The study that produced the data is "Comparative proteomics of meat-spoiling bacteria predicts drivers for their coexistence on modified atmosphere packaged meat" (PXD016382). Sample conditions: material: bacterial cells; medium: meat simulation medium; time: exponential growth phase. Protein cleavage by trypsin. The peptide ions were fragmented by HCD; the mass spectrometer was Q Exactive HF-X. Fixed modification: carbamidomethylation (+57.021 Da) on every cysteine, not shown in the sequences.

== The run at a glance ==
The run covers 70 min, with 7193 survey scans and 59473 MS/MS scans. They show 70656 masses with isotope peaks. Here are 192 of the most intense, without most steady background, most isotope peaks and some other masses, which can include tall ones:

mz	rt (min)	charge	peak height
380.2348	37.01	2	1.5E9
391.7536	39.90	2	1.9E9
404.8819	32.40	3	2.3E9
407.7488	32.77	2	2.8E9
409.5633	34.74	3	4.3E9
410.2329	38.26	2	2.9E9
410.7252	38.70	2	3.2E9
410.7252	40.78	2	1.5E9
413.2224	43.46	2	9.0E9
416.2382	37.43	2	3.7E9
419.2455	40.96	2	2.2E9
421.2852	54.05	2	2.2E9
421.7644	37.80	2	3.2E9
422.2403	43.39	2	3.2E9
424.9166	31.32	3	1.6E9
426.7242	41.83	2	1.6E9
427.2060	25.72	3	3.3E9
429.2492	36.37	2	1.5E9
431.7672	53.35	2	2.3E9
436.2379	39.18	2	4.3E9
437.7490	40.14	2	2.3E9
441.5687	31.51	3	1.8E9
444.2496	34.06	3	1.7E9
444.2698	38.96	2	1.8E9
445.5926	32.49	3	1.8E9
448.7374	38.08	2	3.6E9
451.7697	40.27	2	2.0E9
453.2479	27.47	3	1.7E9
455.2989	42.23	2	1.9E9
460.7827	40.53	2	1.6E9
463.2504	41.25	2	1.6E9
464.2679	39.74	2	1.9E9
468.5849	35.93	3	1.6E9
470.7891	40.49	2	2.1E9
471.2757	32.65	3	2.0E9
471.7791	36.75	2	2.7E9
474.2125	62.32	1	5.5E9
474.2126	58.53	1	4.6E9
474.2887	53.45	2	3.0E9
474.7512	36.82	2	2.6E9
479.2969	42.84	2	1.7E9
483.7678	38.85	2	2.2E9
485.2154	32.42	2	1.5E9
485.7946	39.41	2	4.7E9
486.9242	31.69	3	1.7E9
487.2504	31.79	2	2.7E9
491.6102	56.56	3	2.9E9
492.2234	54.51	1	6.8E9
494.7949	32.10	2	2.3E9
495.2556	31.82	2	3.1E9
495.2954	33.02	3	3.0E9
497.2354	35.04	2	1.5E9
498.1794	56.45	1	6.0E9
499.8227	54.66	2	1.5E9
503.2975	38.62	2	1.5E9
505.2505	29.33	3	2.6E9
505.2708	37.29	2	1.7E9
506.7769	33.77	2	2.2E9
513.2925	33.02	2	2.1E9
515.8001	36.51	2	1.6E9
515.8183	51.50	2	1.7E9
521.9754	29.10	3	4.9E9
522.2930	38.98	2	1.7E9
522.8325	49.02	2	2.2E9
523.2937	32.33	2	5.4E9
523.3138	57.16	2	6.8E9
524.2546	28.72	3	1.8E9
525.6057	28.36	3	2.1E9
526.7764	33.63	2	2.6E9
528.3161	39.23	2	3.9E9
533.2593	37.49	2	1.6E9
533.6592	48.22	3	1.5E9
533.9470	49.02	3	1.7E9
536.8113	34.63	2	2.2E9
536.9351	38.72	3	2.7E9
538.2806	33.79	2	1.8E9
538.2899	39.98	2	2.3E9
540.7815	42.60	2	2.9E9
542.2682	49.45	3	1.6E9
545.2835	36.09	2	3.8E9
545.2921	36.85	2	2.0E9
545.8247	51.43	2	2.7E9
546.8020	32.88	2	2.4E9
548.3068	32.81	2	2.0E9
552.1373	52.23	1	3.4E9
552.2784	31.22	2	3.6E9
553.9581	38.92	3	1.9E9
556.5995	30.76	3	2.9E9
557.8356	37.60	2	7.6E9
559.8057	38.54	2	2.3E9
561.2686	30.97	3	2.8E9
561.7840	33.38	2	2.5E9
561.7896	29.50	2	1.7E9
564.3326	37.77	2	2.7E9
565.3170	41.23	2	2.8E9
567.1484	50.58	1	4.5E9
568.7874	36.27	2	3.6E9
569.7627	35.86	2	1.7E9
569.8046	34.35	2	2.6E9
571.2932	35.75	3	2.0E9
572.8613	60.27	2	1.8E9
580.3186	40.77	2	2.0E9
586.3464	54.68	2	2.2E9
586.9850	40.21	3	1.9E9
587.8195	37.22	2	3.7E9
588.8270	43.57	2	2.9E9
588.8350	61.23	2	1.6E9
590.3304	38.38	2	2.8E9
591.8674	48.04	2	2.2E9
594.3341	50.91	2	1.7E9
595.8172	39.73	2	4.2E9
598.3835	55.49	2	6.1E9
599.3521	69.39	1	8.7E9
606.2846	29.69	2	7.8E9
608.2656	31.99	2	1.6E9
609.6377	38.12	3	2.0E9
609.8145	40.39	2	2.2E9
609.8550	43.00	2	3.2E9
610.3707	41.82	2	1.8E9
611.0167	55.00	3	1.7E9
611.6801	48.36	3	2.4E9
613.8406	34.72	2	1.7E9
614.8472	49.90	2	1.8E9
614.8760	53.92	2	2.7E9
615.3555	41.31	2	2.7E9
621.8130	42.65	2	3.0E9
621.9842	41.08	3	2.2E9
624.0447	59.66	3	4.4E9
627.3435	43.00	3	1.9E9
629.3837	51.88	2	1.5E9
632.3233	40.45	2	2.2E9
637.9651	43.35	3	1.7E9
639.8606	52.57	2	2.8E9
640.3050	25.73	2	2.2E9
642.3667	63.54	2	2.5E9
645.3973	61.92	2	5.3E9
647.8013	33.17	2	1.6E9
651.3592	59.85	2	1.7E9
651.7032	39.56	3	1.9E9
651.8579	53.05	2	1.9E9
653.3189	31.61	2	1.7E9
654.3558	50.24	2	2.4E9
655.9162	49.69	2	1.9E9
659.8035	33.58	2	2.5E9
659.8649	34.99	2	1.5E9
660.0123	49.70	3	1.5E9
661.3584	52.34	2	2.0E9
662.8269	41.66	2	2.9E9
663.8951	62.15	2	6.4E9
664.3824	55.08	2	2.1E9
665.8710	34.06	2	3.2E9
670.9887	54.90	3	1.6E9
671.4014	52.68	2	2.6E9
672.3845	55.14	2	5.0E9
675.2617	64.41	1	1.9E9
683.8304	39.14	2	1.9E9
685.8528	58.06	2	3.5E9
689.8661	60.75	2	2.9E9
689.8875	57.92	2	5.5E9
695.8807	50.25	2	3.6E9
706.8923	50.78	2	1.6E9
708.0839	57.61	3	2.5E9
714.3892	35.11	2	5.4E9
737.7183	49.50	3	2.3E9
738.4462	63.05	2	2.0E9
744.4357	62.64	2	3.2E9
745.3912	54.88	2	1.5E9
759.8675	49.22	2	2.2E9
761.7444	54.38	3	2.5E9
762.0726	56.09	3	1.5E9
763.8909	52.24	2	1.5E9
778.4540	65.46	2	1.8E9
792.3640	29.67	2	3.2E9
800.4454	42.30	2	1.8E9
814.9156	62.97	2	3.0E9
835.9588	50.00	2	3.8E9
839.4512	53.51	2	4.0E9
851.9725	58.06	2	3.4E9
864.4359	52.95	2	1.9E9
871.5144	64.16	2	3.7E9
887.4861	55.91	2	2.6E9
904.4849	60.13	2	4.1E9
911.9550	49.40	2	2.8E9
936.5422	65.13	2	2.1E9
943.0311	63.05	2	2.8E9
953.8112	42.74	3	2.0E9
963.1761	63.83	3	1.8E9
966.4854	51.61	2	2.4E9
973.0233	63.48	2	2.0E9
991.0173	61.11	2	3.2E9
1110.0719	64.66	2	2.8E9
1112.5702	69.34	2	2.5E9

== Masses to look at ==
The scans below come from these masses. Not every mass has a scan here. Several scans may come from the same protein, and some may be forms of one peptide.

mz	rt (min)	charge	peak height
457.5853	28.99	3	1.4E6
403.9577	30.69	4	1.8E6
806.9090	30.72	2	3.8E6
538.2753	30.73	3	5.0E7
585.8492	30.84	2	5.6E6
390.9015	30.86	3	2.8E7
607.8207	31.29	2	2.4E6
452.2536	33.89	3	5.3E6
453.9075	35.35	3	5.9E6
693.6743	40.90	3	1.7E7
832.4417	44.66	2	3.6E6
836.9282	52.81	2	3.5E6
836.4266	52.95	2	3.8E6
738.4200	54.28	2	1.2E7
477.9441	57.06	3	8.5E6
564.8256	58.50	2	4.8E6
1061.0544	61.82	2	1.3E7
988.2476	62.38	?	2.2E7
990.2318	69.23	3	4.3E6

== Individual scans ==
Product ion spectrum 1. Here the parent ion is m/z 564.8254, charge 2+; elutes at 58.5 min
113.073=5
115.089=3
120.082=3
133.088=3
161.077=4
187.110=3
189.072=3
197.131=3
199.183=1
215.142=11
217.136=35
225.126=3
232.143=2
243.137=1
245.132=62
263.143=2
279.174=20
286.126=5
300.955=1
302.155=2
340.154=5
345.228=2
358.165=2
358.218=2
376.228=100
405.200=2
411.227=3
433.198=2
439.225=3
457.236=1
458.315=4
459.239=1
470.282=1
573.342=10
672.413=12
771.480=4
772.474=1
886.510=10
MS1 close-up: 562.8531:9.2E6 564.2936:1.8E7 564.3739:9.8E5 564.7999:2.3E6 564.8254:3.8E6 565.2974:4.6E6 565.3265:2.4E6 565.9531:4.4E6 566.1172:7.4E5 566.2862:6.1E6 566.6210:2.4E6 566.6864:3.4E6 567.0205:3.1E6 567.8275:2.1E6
Fragment ions: y2 +GR (232.143); y3 +L (345.228); y4 +L (458.315); y5 +D (573.342); y6 +V (672.413); y7 +V (771.480); y8 +D (886.510); b2 +EI (243.137); b3 +D (358.165); b4 +V (457.236); b2-H2O (225.126); b3-H2O (340.154); b4-H2O (439.225); a2 (215.142)
Sequences that fit:
1. EIDVVDLLGR (prob. 99%)
Source protein: Polysaccharide biosynthesis protein (CKN69_01930, A0A2R7ZYX8)

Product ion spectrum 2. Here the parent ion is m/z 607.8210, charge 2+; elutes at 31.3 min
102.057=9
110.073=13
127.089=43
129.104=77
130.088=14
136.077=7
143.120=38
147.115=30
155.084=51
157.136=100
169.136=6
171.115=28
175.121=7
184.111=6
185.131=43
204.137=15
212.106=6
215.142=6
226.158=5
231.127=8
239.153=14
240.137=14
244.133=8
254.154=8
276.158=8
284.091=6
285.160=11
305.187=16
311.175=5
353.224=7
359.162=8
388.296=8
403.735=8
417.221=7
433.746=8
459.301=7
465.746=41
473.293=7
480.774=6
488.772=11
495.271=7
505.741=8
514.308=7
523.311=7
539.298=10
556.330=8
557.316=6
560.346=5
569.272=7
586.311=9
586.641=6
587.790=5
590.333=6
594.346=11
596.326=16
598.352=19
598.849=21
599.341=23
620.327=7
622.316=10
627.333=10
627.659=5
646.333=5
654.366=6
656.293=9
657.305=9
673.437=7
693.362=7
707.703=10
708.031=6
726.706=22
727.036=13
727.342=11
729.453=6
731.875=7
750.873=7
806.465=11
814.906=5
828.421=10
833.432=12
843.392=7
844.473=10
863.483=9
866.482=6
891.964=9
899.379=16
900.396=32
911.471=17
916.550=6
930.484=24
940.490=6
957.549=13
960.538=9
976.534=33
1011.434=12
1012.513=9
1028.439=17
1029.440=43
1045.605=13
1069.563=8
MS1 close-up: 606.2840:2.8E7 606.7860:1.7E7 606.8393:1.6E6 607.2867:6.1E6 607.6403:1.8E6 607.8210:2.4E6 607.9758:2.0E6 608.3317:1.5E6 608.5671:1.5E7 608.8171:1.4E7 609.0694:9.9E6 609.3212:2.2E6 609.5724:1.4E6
Fragment ions: y1 +K (147.115); y8 (833.432); y8 2+ (417.221); y9 +P (930.484); y9 2+ (465.746); b2 +AV (171.115); b3 +N (285.160); y1-H2O (129.104); y1-NH3 (130.088); y9-CH4SO (866.482); y9-CH4SO 2+ (433.746); a2 (143.120)
Sequences that fit:
1. AVNPPNVM[Oxidation]GATK (prob. 90%)
Source protein: Polysaccharide biosynthesis protein (CKN69_01930, A0A2R7ZYX8)

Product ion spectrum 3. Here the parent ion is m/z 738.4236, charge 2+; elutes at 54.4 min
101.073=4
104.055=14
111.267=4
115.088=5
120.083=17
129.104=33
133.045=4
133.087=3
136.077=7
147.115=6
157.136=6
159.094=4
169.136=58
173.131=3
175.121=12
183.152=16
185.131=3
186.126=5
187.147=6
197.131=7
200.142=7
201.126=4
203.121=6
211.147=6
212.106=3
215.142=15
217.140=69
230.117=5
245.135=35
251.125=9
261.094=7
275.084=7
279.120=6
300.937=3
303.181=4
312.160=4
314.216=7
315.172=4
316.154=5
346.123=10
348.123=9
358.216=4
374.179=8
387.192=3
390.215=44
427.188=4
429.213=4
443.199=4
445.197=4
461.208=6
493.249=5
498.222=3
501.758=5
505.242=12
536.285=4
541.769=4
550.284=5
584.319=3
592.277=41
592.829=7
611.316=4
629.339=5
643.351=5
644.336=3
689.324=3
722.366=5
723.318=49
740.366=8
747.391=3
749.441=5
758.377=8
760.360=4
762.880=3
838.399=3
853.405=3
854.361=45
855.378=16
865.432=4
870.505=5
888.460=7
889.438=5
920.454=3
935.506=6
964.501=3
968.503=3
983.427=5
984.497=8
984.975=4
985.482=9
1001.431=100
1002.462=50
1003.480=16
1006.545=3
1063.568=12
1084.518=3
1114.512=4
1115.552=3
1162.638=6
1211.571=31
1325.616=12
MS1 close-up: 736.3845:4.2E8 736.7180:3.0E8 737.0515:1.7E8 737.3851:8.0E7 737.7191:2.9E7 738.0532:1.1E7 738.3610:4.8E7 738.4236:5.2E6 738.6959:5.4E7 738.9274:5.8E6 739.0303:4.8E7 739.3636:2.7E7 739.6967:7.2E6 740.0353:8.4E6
Fragment ions: y1 +R (175.121); y7 (749.441); y9 +GE (935.506); y10 +A (1006.545); y11 +G (1063.568); y12 +V (1162.638); b2 +TL (215.142); b2-H2O (197.131); a2 (187.147); immonium F (120.083)
Sequences that fit:
1. TLVVGAGEGGSIFLR (prob. 65%)
Source protein: Polysaccharide biosynthesis protein (CKN69_01930, A0A2R7ZYX8), if the peptide is right
Looks chimeric with: LMESLDAKNPIFMMSDSGAR (3+), giving b2 (245.135); y3 (303.181); b3 (374.179); y4 (390.215); y5 (505.242); y6 (592.277); b6 (689.324); y7 (723.318); b7 (760.360); y8 (854.361); b8 (888.460); y9 (1001.431); y10 (1114.512); y11 (1211.571); y12 (1325.616)

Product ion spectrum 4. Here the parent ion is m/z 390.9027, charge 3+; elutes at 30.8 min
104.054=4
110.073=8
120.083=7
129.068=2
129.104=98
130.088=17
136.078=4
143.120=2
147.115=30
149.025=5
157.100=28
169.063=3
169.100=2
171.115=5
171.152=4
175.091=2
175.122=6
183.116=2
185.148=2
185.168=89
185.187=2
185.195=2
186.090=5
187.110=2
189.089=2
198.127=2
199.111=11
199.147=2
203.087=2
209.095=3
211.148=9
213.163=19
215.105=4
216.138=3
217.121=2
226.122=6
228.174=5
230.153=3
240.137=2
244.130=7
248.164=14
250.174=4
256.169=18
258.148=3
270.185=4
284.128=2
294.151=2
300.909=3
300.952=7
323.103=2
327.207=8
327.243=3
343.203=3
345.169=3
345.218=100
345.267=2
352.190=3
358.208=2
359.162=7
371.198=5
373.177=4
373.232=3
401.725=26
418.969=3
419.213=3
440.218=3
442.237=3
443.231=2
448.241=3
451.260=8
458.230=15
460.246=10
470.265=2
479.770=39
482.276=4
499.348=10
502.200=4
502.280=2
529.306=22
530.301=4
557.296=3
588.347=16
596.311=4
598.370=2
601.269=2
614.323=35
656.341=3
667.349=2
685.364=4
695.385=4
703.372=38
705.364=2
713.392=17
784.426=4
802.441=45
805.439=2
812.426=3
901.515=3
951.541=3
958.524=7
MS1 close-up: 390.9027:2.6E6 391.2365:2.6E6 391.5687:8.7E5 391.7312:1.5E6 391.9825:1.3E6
Fragment ions: y1 +K (147.115); y2 +T (248.164); y3 +P (345.218); y4 +D (460.246); y5 +K (588.347); y6 +D (703.372); y6 2+ (352.190); y7 +V (802.441); y7 2+ (401.725); y8 +V (901.515); y8 2+ (451.260); y9 2+ +G (479.770); y10 2+ +V (529.306); b2 +IV (213.163); b3 +G (270.185); y1-H2O (129.104); y1-NH3 (130.088); y2-H2O (230.153); y3-H2O (327.207); y4-H2O (442.237); y6-H2O (685.364); y7-H2O (784.426); a2 (185.168); internal-VG (157.100); internal-PT-CO (171.115); internal-VV-CO (171.152); internal-VD-CO (187.110); internal-PT (199.111); internal-VV (199.147); internal-VD (215.105); internal-VGV (256.169); internal-VDK (343.203); internal-DKD (359.162); internal-GVVD (371.198); internal-VDKD (458.230)
Sequences that fit:
1. IVGVVDKDPTK (prob. 99%)
Source protein: Polysaccharide biosynthesis protein (CKN69_01930, A0A2R7ZYX8)

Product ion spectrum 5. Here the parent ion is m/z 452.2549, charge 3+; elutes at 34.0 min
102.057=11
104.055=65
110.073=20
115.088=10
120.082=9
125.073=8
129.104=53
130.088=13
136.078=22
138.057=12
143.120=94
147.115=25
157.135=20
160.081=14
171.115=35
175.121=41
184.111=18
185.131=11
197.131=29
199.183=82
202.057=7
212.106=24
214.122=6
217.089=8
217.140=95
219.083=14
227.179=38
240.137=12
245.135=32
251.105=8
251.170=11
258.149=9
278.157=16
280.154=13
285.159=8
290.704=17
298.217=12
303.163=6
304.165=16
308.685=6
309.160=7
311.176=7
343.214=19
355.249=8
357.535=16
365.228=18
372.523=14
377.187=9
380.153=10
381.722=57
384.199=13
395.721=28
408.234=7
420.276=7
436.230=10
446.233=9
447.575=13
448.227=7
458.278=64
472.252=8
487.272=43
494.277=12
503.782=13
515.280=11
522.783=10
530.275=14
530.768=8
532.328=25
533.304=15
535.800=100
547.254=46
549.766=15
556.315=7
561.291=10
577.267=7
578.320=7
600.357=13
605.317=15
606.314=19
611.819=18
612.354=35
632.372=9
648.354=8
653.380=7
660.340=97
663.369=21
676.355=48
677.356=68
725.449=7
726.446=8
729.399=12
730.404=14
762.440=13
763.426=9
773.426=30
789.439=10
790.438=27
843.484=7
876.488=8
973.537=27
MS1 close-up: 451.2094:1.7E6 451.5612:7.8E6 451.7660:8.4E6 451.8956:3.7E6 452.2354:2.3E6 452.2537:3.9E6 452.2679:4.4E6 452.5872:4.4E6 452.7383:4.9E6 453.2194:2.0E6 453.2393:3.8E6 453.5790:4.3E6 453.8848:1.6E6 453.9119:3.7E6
Relative to scan 2, the neutral mass is about 140.12 Da heavier. The peaks in common include that scan's b2 and b3. Shifted by that mass, divided by the ion's charge: that scan's y8 to 973.537 (y9 here), y8 2+ to 487.272 (y9 2+ here), y9 2+ to 535.800 (y10 2+ here).
Fragment ions: y1 +R (175.121); y5 (532.328); y6 +M (663.369); y7 +V (762.440); y7 2+ (381.722); y8 +N (876.488); y9 +P (973.537); y9 2+ (487.272); y10 2+ +P (535.800); y10 3+ (357.535); b2 +AV (171.115); b3 +N (285.159); y4-NH3 (458.278); a2 (143.120); internal-NPP (309.160); internal-VNP (311.176); immonium M (104.055)
Sequences that fit:
1. AVNPPNVMGATKR (prob. 99%)
Source protein: Polysaccharide biosynthesis protein (CKN69_01930, A0A2R7ZYX8)

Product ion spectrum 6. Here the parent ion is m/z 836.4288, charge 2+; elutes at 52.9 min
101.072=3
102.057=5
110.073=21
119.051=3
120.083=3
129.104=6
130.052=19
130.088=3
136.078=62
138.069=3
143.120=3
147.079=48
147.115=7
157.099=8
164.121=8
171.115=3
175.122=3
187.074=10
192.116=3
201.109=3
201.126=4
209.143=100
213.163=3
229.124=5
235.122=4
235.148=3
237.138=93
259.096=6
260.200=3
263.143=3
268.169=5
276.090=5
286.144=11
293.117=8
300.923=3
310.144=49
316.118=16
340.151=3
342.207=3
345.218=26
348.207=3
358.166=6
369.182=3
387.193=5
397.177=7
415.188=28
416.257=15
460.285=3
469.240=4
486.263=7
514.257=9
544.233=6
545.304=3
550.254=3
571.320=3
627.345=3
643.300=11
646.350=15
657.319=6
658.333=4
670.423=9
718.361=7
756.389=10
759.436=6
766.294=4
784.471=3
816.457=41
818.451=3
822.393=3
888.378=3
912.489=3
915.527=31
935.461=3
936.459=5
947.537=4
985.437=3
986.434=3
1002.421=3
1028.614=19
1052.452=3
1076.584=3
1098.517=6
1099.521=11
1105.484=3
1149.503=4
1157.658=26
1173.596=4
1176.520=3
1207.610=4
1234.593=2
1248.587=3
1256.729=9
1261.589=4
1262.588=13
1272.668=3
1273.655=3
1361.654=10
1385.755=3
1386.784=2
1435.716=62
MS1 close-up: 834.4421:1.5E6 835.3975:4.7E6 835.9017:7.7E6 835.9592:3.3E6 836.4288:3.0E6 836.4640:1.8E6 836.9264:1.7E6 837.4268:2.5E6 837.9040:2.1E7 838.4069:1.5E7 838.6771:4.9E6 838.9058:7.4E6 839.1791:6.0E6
Fragment ions: y1 +K (147.115); y2 +L (260.200); y4 +EA (460.285); y6 +PI (670.423); y7 +N (784.471); y8 +Y (947.537); y9 +E (1076.584); y10 +M (1207.610); y12 +PM (1435.716); y12 2+ (718.361); b2 +HV (237.138); b7 (888.378); b8 +N (1002.421); b9 2+ +P (550.254); y1-H2O (129.104); y1-NH3 (130.088); a2 (209.143); immonium E (102.057); immonium H (110.073); immonium Y (136.078)
Sequences that fit:
1. HVPMMEYNPIEALK (prob. 99%)
Source protein: Polysaccharide biosynthesis protein (CKN69_01930, A0A2R7ZYX8)
Looks chimeric with: VGEEVEIVGITEAPTK (2+), giving b2 (157.099); b3 (286.144); y3 (345.218); b4 (415.188); y4 (416.257); b5 (514.257); y5 (545.304); b6 (643.300); y6 (646.350); b7 (756.389); y7 (759.436); y8 (816.457); y9 (915.527); y10 (1028.614); y11 (1157.658); y12 (1256.729)

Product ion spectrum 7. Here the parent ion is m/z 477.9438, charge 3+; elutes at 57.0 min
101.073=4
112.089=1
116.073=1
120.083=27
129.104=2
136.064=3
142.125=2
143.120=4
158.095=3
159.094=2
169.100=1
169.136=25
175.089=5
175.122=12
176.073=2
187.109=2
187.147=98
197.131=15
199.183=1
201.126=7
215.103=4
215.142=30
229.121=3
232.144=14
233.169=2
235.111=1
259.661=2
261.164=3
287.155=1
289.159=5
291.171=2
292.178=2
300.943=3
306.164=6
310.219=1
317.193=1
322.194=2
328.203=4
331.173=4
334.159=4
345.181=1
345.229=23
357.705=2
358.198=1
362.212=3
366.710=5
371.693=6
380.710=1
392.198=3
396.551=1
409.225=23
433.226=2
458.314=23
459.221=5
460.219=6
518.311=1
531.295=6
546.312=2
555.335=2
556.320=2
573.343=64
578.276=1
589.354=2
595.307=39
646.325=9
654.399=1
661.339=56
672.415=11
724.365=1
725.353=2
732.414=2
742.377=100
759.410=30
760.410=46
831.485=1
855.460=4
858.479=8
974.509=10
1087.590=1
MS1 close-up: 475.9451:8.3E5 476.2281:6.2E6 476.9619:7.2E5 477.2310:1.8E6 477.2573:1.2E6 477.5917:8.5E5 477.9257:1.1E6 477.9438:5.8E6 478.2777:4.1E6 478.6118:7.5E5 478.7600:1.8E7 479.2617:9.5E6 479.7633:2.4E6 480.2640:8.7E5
Against scan 1, this peptide measures about 303.17 Da heavier. Shared peaks include scan 1's y2, y3, y4, y5 and y6. Shifted by that mass: that scan's b2 to 546.312 (b4 here), b3 to 661.339 (b5 here), b4 to 760.410 (b6 here).
Fragment ions: y1 +R (175.122); y2 +G (232.144); y3 +L (345.229); y4 +L (458.314); y5 +D (573.343); y6 +V (672.415); b3 +FRE (433.226); b4 +I (546.312); b5 +D (661.339); b5 2+ (331.173); b6 +V (760.410); b6 2+ (380.710); b8 +VD (974.509); b9 +L (1087.590); y1-NH3 (158.095); y3-NH3 (328.203); y5-H2O (555.335); y5-NH3 (556.320); y6-H2O (654.399); b2-NH3 (287.155); a6 (732.414); internal-ID-CO (201.126); internal-ID (229.121); immonium R-NH3 (112.089); immonium F (120.083)
Sequences that fit:
1. FREIDVVDLLGR (prob. 99%)
Source protein: Polysaccharide biosynthesis protein (CKN69_01930, A0A2R7ZYX8)
Looks chimeric with: TLFWSFR (2+), giving b2 (215.142); y2 (322.194); b3 (362.212); y3 (409.225); y4 (595.307); y5 (742.377); y6 (855.460)

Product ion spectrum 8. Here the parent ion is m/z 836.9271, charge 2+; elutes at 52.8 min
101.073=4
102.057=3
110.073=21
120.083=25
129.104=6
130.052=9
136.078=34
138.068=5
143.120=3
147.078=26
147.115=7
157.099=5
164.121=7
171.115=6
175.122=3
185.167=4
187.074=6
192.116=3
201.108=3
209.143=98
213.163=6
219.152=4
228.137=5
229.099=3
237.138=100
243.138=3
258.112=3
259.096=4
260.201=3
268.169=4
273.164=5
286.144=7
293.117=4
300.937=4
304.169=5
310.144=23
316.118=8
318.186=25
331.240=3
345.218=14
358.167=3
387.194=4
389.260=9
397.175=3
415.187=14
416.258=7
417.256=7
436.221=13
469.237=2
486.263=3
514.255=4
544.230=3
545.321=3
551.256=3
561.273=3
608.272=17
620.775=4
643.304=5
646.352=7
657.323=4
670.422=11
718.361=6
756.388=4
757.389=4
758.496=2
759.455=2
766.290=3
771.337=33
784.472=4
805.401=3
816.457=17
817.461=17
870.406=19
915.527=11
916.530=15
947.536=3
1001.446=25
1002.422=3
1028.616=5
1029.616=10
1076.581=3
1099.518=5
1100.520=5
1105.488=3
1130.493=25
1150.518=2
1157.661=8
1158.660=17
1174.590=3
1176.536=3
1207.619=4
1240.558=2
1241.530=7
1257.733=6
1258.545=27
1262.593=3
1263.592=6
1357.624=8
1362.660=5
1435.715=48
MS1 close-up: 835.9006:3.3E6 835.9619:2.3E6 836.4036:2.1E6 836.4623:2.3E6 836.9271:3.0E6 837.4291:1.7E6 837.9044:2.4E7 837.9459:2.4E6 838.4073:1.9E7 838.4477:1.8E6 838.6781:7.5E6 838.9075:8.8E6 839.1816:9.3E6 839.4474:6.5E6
Fragment ions: y1 +K (147.115); y2 +L (260.201); y3 +A (331.240); y6 +PIE (670.422); y7 +N (784.472); y8 +Y (947.536); y9 +E (1076.581); y10 +M (1207.619); y12 +PM (1435.715); y12 2+ (718.361); b2 +HV (237.138); b8 (1002.422); y1-H2O (129.104); a2 (209.143); immonium E (102.057); immonium H (110.073); immonium Y (136.078)
Sequences that fit:
1. HVPMMEYNPIEALK selected as M+1 (prob. 99%)
Source protein: Polysaccharide biosynthesis protein (CKN69_01930, A0A2R7ZYX8)

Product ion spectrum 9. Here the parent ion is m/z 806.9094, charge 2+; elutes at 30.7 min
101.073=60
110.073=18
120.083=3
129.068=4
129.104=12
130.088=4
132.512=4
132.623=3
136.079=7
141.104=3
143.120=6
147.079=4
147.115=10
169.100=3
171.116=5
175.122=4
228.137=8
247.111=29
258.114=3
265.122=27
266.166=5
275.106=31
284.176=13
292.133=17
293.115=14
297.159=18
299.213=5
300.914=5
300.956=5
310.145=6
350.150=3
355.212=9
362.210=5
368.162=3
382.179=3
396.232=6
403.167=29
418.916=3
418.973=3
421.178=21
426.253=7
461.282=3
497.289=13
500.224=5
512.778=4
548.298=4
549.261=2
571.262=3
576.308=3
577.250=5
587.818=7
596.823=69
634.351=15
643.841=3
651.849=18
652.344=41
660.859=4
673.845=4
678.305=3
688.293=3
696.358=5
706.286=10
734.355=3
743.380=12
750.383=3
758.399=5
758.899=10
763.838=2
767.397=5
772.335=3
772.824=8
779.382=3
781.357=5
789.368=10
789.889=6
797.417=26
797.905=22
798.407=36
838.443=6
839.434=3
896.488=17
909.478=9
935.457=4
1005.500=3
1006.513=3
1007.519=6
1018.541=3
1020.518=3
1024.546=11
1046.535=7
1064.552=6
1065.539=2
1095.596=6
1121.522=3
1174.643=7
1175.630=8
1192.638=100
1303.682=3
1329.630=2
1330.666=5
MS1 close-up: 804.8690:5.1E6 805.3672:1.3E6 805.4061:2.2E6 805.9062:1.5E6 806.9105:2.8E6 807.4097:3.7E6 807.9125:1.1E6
Fragment ions: y1 +K (147.115); y2 +H (284.176); y3 +A (355.212); y4 +A (426.253); y5 +A (497.289); y6 +H (634.351); y7 +Y (797.417); y8 +V (896.488); y9 +Q (1024.546); y9 2+ (512.778); y10 +A (1095.596); y10 2+ (548.298); y11 +P (1192.638); y11 2+ (596.823); y12 2+ +Q (660.859); b2 +EY (293.115); b3 +Q (421.178); b12 (1329.630); y1-H2O (129.104); y1-NH3 (130.088); y2-H2O (266.166); y9-NH3 (1007.519); y12-NH3 (1303.682); y12-NH3 2+ (652.344); b2-H2O (275.106); b3-H2O (403.167); b4-H2O (500.224); b5-H2O (571.262); a2 (265.122); precursor-H2O 2+ (797.905); internal-PA-CO (141.104); internal-PA (169.100); internal-QV (228.137); internal-YQ (292.133); internal-QPA (297.159); internal-PAQV (396.232); internal-PAQVYH (696.358); immonium Q (101.073); immonium H (110.073); immonium Y (136.079); precursor-H2O 2+ isotope (798.407)
Sequences that fit:
1. EYQPAQVYHAAAHK (prob. 99%)
Source protein: Polysaccharide biosynthesis protein (CKN69_01930, A0A2R7ZYX8)

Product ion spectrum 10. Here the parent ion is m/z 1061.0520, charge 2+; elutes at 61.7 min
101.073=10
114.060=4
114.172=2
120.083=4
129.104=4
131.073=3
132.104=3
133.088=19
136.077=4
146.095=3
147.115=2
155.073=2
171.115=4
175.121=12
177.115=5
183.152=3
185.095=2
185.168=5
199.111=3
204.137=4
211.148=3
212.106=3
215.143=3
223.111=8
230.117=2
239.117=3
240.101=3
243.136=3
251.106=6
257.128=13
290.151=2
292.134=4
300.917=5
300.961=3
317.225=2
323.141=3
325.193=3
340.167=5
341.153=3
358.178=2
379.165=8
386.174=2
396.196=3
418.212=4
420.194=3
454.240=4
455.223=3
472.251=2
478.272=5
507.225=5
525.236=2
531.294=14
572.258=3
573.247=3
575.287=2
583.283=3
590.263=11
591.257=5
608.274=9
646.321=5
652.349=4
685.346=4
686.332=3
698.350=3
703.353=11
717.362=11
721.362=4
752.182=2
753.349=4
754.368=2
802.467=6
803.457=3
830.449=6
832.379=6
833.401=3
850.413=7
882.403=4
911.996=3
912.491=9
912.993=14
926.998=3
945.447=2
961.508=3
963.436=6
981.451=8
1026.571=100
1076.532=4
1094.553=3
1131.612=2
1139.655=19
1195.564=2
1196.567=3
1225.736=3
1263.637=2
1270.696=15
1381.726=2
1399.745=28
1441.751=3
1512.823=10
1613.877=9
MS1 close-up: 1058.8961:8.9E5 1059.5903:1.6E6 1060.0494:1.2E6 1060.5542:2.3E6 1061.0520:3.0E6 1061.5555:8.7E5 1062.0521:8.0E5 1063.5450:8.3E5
Fragment ions: y1 +R (175.121); y2 +D (290.151); y3 +Q (418.212); y4 +I (531.294); y5 +D (646.321); y6 +A (717.362); y7 +I (830.449); y9 +PV (1026.571); y10 +I (1139.655); y11 +M (1270.696); y12 +E (1399.745); y13 +I (1512.823); y14 +T (1613.877); b2 +SY (251.106); b3 +Q (379.165); b4 +Q (507.225); b5 +T (608.274); b6 +I (721.362); b7 +E (850.413); b8 +M (981.451); y8-NH3 (912.491); y12-H2O (1381.726); y16-NH3 2+ (926.998); b5-H2O (590.263); b5-NH3 (591.257); b6-H2O (703.353); b8-H2O (963.436); b9-H2O (1076.532); a2 (223.111); internal-IP-CO (183.152); internal-IP (211.148); internal-QT-H2O (212.106); internal-TI (215.143); internal-QT (230.117); internal-IE (243.136); internal-QQ (257.128); internal-YQ (292.134); internal-QQT-H2O (340.167); internal-QQT (358.178); internal-YQQ (420.194); immonium Q (101.073); immonium Y (136.077)
Sequences that fit:
1. SYQQTIEMIPVIADIQDR selected as M+1 (prob. 99%)
Source protein: Polysaccharide biosynthesis protein (CKN69_01930, A0A2R7ZYX8)

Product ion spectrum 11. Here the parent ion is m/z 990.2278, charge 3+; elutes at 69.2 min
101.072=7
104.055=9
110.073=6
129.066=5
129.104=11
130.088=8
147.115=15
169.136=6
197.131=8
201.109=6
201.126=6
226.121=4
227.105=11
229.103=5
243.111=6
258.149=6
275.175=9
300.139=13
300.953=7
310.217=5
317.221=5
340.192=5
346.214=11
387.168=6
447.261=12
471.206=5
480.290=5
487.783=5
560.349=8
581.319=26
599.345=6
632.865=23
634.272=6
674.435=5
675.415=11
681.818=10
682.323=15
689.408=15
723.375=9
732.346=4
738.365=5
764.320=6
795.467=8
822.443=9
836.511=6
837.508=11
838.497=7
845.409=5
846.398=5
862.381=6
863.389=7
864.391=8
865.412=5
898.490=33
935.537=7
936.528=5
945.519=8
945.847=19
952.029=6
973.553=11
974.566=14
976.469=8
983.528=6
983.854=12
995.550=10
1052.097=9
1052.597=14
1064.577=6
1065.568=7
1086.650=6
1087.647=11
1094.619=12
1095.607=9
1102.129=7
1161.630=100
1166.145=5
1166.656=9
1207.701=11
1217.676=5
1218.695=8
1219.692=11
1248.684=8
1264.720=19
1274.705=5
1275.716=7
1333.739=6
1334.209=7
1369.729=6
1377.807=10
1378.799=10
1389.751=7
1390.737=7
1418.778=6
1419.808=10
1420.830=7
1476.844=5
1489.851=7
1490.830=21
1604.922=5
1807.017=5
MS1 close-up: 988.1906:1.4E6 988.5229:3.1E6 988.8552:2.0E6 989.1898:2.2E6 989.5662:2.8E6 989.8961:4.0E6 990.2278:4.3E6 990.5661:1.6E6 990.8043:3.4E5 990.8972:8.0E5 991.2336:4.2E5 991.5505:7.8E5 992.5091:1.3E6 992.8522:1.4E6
Fragment ions: y1 +K (147.115); y3 +GI (317.221); y4 +Y (480.290); y6 +NE (723.375); y7 +V (822.443); y8 +I (935.537); y9 +E (1064.577); y10 +P (1161.630); y10 2+ (581.319); y11 +I (1274.705); y12 +D (1389.751); b8 (898.490); b9 +P (995.550); b10 +V (1094.619); b11 +I (1207.701); b12 +G (1264.720); b12 2+ (632.865); b13 +L (1377.807); b13 2+ (689.408); y1-H2O (129.104); y1-NH3 (130.088); y26-NH3 2+ (1418.778); internal-PVI (310.217); internal-IPE (340.192); immonium H (110.073); y11 isotope (1275.716); b13 isotope (1378.799)
Sequences that fit:
1. LNTYLHGVPVIGLVTDIPEIVNEYGIK selected as M+2 (prob. 99%)
Source protein: Polysaccharide biosynthesis protein (CKN69_01930, A0A2R7ZYX8)

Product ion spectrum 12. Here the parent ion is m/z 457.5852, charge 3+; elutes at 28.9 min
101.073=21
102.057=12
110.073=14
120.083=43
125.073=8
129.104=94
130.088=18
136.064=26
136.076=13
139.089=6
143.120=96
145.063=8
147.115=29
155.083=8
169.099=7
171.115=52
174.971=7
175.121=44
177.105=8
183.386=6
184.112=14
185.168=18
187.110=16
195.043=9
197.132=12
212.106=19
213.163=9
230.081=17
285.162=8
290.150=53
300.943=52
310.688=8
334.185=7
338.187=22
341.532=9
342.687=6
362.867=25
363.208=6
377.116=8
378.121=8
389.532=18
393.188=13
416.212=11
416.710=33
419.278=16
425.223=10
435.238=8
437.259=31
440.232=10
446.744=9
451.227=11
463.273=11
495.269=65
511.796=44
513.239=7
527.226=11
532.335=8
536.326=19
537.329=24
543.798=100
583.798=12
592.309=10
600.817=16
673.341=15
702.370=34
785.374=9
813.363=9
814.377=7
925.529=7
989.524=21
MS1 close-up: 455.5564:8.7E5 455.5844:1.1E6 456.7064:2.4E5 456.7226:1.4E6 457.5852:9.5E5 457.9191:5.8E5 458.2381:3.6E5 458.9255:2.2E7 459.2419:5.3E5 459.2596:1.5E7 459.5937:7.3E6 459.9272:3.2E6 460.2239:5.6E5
Relative to scan 5, the neutral mass is about 15.99 Da heavier. The peaks in common include scan 5's b2, b3, y1 and y5. Shifted by that mass, divided by the ion's charge: that scan's y9 to 989.524, y9 2+ to 495.269, y10 2+ to 543.798, y10 3+ to 362.867.
Fragment ions: y1 +R (175.121); y5 (532.335); y8 2+ +NVM[Oxidation] (446.744); y9 +P (989.524); y9 2+ (495.269); y10 2+ +P (543.798); y10 3+ (362.867); y11 2+ +N (600.817); b2 +AV (171.115); b3 +N (285.162); y9-CH4SO (925.529); y9-CH4SO 2+ (463.273); y10-CH4SO 2+ (511.796); y11-NH3 2+ (592.309); a2 (143.120)
Sequences that fit:
1. AVNPPNVM[Oxidation]GATKR (prob. 90%)
Source protein: Polysaccharide biosynthesis protein (CKN69_01930, A0A2R7ZYX8)

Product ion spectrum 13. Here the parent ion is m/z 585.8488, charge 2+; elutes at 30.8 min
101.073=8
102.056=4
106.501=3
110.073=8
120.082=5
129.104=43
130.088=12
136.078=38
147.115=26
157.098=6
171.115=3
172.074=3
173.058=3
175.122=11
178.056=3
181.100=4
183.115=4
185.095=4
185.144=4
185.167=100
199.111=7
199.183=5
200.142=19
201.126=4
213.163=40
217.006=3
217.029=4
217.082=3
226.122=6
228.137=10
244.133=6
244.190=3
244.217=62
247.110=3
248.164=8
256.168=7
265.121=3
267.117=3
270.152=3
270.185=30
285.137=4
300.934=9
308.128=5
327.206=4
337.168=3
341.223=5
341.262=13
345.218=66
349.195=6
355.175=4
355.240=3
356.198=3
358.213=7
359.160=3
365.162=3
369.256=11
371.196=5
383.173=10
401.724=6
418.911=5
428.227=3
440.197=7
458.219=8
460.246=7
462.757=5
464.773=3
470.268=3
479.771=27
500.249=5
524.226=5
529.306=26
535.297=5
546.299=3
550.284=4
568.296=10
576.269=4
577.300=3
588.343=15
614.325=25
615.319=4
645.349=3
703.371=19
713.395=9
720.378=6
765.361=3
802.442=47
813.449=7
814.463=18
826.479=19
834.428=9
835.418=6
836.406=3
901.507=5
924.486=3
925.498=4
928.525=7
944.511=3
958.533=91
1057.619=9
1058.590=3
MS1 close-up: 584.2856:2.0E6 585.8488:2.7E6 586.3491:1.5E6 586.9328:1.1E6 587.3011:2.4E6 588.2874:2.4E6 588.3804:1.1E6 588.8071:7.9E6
The same neutral mass as scan 4, in a different charge state and at about the same time. The peaks in common include scan 4's y4, y5, y6, y7, y7 2+, y8, y9 2+ and y10 2+.
Fragment ions: y1 +K (147.115); y2 +T (248.164); y3 +P (345.218); y4 +D (460.246); y5 +K (588.343); y6 +D (703.371); y7 +V (802.442); y7 2+ (401.724); y8 +V (901.507); y9 +G (958.533); y9 2+ (479.771); y10 2+ +V (529.306); b2 +IV (213.163); b3 +G (270.185); b4 +V (369.256); b8 (826.479); y1-H2O (129.104); y1-NH3 (130.088); y3-H2O (327.206); a2 (185.167); a4 (341.262); internal-VG (157.098); internal-PT-CO (171.115); internal-PT-H2O (181.100); internal-PT (199.111); internal-DK (244.133); internal-VGV (256.168); internal-VGVV (355.240); internal-DKD (359.160); internal-GVVD (371.196)
Sequences that fit:
1. IVGVVDKDPTK (prob. 99%)
Source protein: Polysaccharide biosynthesis protein (CKN69_01930, A0A2R7ZYX8)
Looks chimeric with: GNYNGQSVAMK (2+), giving b2 (172.074); y3 (349.195); y5 (535.297); y7 (720.378); y8 (834.428)

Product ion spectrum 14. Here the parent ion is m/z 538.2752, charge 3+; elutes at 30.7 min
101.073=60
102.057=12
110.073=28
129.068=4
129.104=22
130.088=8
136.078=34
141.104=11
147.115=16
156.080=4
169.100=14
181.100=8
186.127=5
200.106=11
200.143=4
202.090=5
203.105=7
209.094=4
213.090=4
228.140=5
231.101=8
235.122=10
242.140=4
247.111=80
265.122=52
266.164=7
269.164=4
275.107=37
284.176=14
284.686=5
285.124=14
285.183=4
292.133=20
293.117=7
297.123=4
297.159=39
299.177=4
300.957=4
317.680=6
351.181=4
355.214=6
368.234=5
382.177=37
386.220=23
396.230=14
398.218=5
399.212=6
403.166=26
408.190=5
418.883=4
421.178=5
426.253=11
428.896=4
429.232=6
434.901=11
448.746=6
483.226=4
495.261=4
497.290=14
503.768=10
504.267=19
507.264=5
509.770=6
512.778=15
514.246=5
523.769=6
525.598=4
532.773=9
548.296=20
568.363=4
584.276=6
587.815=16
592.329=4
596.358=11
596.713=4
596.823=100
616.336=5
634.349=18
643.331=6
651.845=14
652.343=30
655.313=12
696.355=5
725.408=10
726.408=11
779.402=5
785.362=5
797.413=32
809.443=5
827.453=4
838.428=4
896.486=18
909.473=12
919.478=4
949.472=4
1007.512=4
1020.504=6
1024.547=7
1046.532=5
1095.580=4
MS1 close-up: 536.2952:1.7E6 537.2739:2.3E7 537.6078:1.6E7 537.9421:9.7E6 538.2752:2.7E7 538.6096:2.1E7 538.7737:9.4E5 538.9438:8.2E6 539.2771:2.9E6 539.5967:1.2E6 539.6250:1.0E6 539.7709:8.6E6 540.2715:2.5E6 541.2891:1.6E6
Same neutral mass as scan 9, at another charge and at about the same time. The peaks in common include that scan's y6, y7, y8, y9, y9 2+, y10, y10 2+ and y11 2+.
Fragment ions: y1 +K (147.115); y2 +H (284.176); y3 +A (355.214); y4 +A (426.253); y5 +A (497.290); y6 +H (634.349); y6 2+ (317.680); y7 +Y (797.413); y7 2+ (399.212); y8 +V (896.486); y8 2+ (448.746); y9 +Q (1024.547); y9 2+ (512.778); y10 +A (1095.580); y10 2+ (548.296); y11 2+ +P (596.823); y11 3+ (398.218); y13 3+ +YQ (495.261); b2 +EY (293.117); b3 +Q (421.178); y1-H2O (129.104); y1-NH3 (130.088); y2-H2O (266.164); y9-NH3 (1007.512); y9-NH3 2+ (504.267); y12-NH3 2+ (652.343); b2-H2O (275.107); b3-H2O (403.166); a1 (102.057); a2 (265.122); internal-PA-CO (141.104); internal-PA (169.100); internal-AQ (200.106); internal-YQ (292.133); internal-QPA (297.159); internal-AQV (299.177); internal-HAAA (351.181); internal-PAQV (396.230); internal-PAQVYH (696.355); immonium Q (101.073); immonium H (110.073); immonium Y (136.078)
Sequences that fit:
1. EYQPAQVYHAAAHK (prob. 99%)
Source protein: Polysaccharide biosynthesis protein (CKN69_01930, A0A2R7ZYX8)
Looks chimeric with: TRQPLETEATTPHE (3+), giving y2 (285.124); y3 (382.177); b3 (386.220); y4 (483.226); y5 (584.276); b5 (596.358); y6 (655.313); b6 (725.408)

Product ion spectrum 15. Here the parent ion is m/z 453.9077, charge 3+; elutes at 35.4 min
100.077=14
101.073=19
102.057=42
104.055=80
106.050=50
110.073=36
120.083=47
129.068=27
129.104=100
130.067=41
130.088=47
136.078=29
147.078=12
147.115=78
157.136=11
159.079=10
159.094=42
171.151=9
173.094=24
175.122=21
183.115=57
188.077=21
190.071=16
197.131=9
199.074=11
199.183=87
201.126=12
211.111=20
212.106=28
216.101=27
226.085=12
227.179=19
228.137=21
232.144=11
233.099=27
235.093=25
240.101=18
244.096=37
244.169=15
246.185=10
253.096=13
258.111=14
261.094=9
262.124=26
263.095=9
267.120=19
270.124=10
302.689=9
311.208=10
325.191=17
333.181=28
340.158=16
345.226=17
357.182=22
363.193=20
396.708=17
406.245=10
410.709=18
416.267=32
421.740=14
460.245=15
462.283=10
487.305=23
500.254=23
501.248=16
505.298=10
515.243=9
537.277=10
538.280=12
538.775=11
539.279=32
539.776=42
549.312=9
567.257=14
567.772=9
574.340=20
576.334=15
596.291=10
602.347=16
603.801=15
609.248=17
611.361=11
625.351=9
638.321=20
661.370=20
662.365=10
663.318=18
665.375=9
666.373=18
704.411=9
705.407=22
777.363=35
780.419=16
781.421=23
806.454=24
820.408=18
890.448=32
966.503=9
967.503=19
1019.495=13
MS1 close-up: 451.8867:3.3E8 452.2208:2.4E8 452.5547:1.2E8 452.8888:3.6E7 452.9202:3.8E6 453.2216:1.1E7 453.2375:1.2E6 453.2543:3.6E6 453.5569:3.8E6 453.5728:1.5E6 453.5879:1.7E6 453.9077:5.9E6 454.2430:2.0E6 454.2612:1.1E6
Fragment ions: y1 +K (147.115); y3 +SE (363.193); y4 +H (500.254); y5 +Y (663.318); y6 +N (777.363); y7 +L (890.448); y8 +E (1019.495); b2 +IL (227.179); y1-H2O (129.104); y1-NH3 (130.088); y3-H2O 2+ (173.094); y8-H2O 2+ (501.248); a2 (199.183); internal-LNE (357.182); immonium E (102.057); immonium H (110.073); immonium Y (136.078)
Sequences that fit:
1. ILNELNYHSEK (prob. 99%)
Source protein: Polysaccharide biosynthesis protein (CKN69_01930, A0A2R7ZYX8)

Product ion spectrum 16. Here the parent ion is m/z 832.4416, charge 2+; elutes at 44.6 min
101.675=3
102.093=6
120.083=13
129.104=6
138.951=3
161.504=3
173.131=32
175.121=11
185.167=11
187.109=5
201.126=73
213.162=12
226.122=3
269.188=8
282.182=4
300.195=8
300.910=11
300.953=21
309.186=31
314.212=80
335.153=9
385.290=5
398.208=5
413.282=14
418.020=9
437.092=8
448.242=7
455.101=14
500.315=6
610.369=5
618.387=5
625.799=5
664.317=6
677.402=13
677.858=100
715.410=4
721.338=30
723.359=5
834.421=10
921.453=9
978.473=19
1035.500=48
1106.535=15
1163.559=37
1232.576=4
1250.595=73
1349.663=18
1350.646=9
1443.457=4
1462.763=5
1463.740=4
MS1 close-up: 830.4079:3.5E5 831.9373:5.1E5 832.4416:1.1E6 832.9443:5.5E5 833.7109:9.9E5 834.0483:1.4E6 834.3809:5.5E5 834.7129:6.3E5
Fragment ions: y1 +R (175.121); y2 +C (335.153); y3 +I (448.242); y5 +SE (664.317); y6 +G (721.338); y7 +I (834.421); y8 +S (921.453); y9 +G (978.473); y10 +G (1035.500); y11 +A (1106.535); y12 +G (1163.559); y13 +S (1250.595); y13 2+ (625.799); y14 +V (1349.663); y15 +L (1462.763); b2 +TV (201.126); b3 +L (314.212); b4 +V (413.282); b5 +S (500.315); y13-H2O (1232.576); y15-NH3 2+ (723.359); b7-H2O (610.369); a2 (173.131); internal-VL-CO (185.167); internal-VS (187.109); internal-VL (213.162); internal-LVS (300.195)
Sequences that fit:
1. TVLVSGAGGSIGSEICR selected as M+1 (prob. 99%)
Source protein: Polysaccharide biosynthesis protein (CKN69_01930, A0A2R7ZYX8)

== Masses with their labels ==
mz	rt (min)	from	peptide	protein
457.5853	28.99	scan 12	AVNPPNVM[Oxidation]GATKR	Polysaccharide biosynthesis protein (A0A2R7ZYX8)
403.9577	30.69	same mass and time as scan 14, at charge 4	EYQPAQVYHAAAHK	Polysaccharide biosynthesis protein (A0A2R7ZYX8)
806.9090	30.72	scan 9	EYQPAQVYHAAAHK	Polysaccharide biosynthesis protein (A0A2R7ZYX8)
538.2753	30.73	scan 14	EYQPAQVYHAAAHK	Polysaccharide biosynthesis protein (A0A2R7ZYX8)
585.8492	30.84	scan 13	IVGVVDKDPTK	Polysaccharide biosynthesis protein (A0A2R7ZYX8)
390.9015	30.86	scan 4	IVGVVDKDPTK	Polysaccharide biosynthesis protein (A0A2R7ZYX8)
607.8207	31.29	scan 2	AVNPPNVM[Oxidation]GATK	Polysaccharide biosynthesis protein (A0A2R7ZYX8)
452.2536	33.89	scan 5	AVNPPNVMGATKR	Polysaccharide biosynthesis protein (A0A2R7ZYX8)
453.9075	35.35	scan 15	ILNELNYHSEK	Polysaccharide biosynthesis protein (A0A2R7ZYX8)
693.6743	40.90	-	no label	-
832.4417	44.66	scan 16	TVLVSGAGGSIGSEICR selected as M+1	Polysaccharide biosynthesis protein (A0A2R7ZYX8)
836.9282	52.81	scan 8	HVPMMEYNPIEALK selected as M+1	Polysaccharide biosynthesis protein (A0A2R7ZYX8)
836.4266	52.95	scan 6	HVPMMEYNPIEALK	Polysaccharide biosynthesis protein (A0A2R7ZYX8)
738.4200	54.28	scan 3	TLVVGAGEGGSIFLR (uncertain)	Polysaccharide biosynthesis protein (A0A2R7ZYX8), if the peptide is right
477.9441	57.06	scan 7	FREIDVVDLLGR	Polysaccharide biosynthesis protein (A0A2R7ZYX8)
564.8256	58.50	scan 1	EIDVVDLLGR	Polysaccharide biosynthesis protein (A0A2R7ZYX8)
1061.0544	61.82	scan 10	SYQQTIEMIPVIADIQDR selected as M+1	Polysaccharide biosynthesis protein (A0A2R7ZYX8)
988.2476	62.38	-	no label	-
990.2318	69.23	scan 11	LNTYLHGVPVIGLVTDIPEIVNEYGIK selected as M+2	Polysaccharide biosynthesis protein (A0A2R7ZYX8)

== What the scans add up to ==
- Scans 1, 2, 4, 5, 6, 7, 8, 9, 10, 11, 12, 13, 14, 15 and 16: 11 peptides of Polysaccharide biosynthesis protein (CKN69_01930, A0A2R7ZYX8). These scans cover residues 123-133, 168-205, 252-263, 281-297, 327-344, 353-380 and 409-421 of its 603 residues. Scan 3 may belong here too.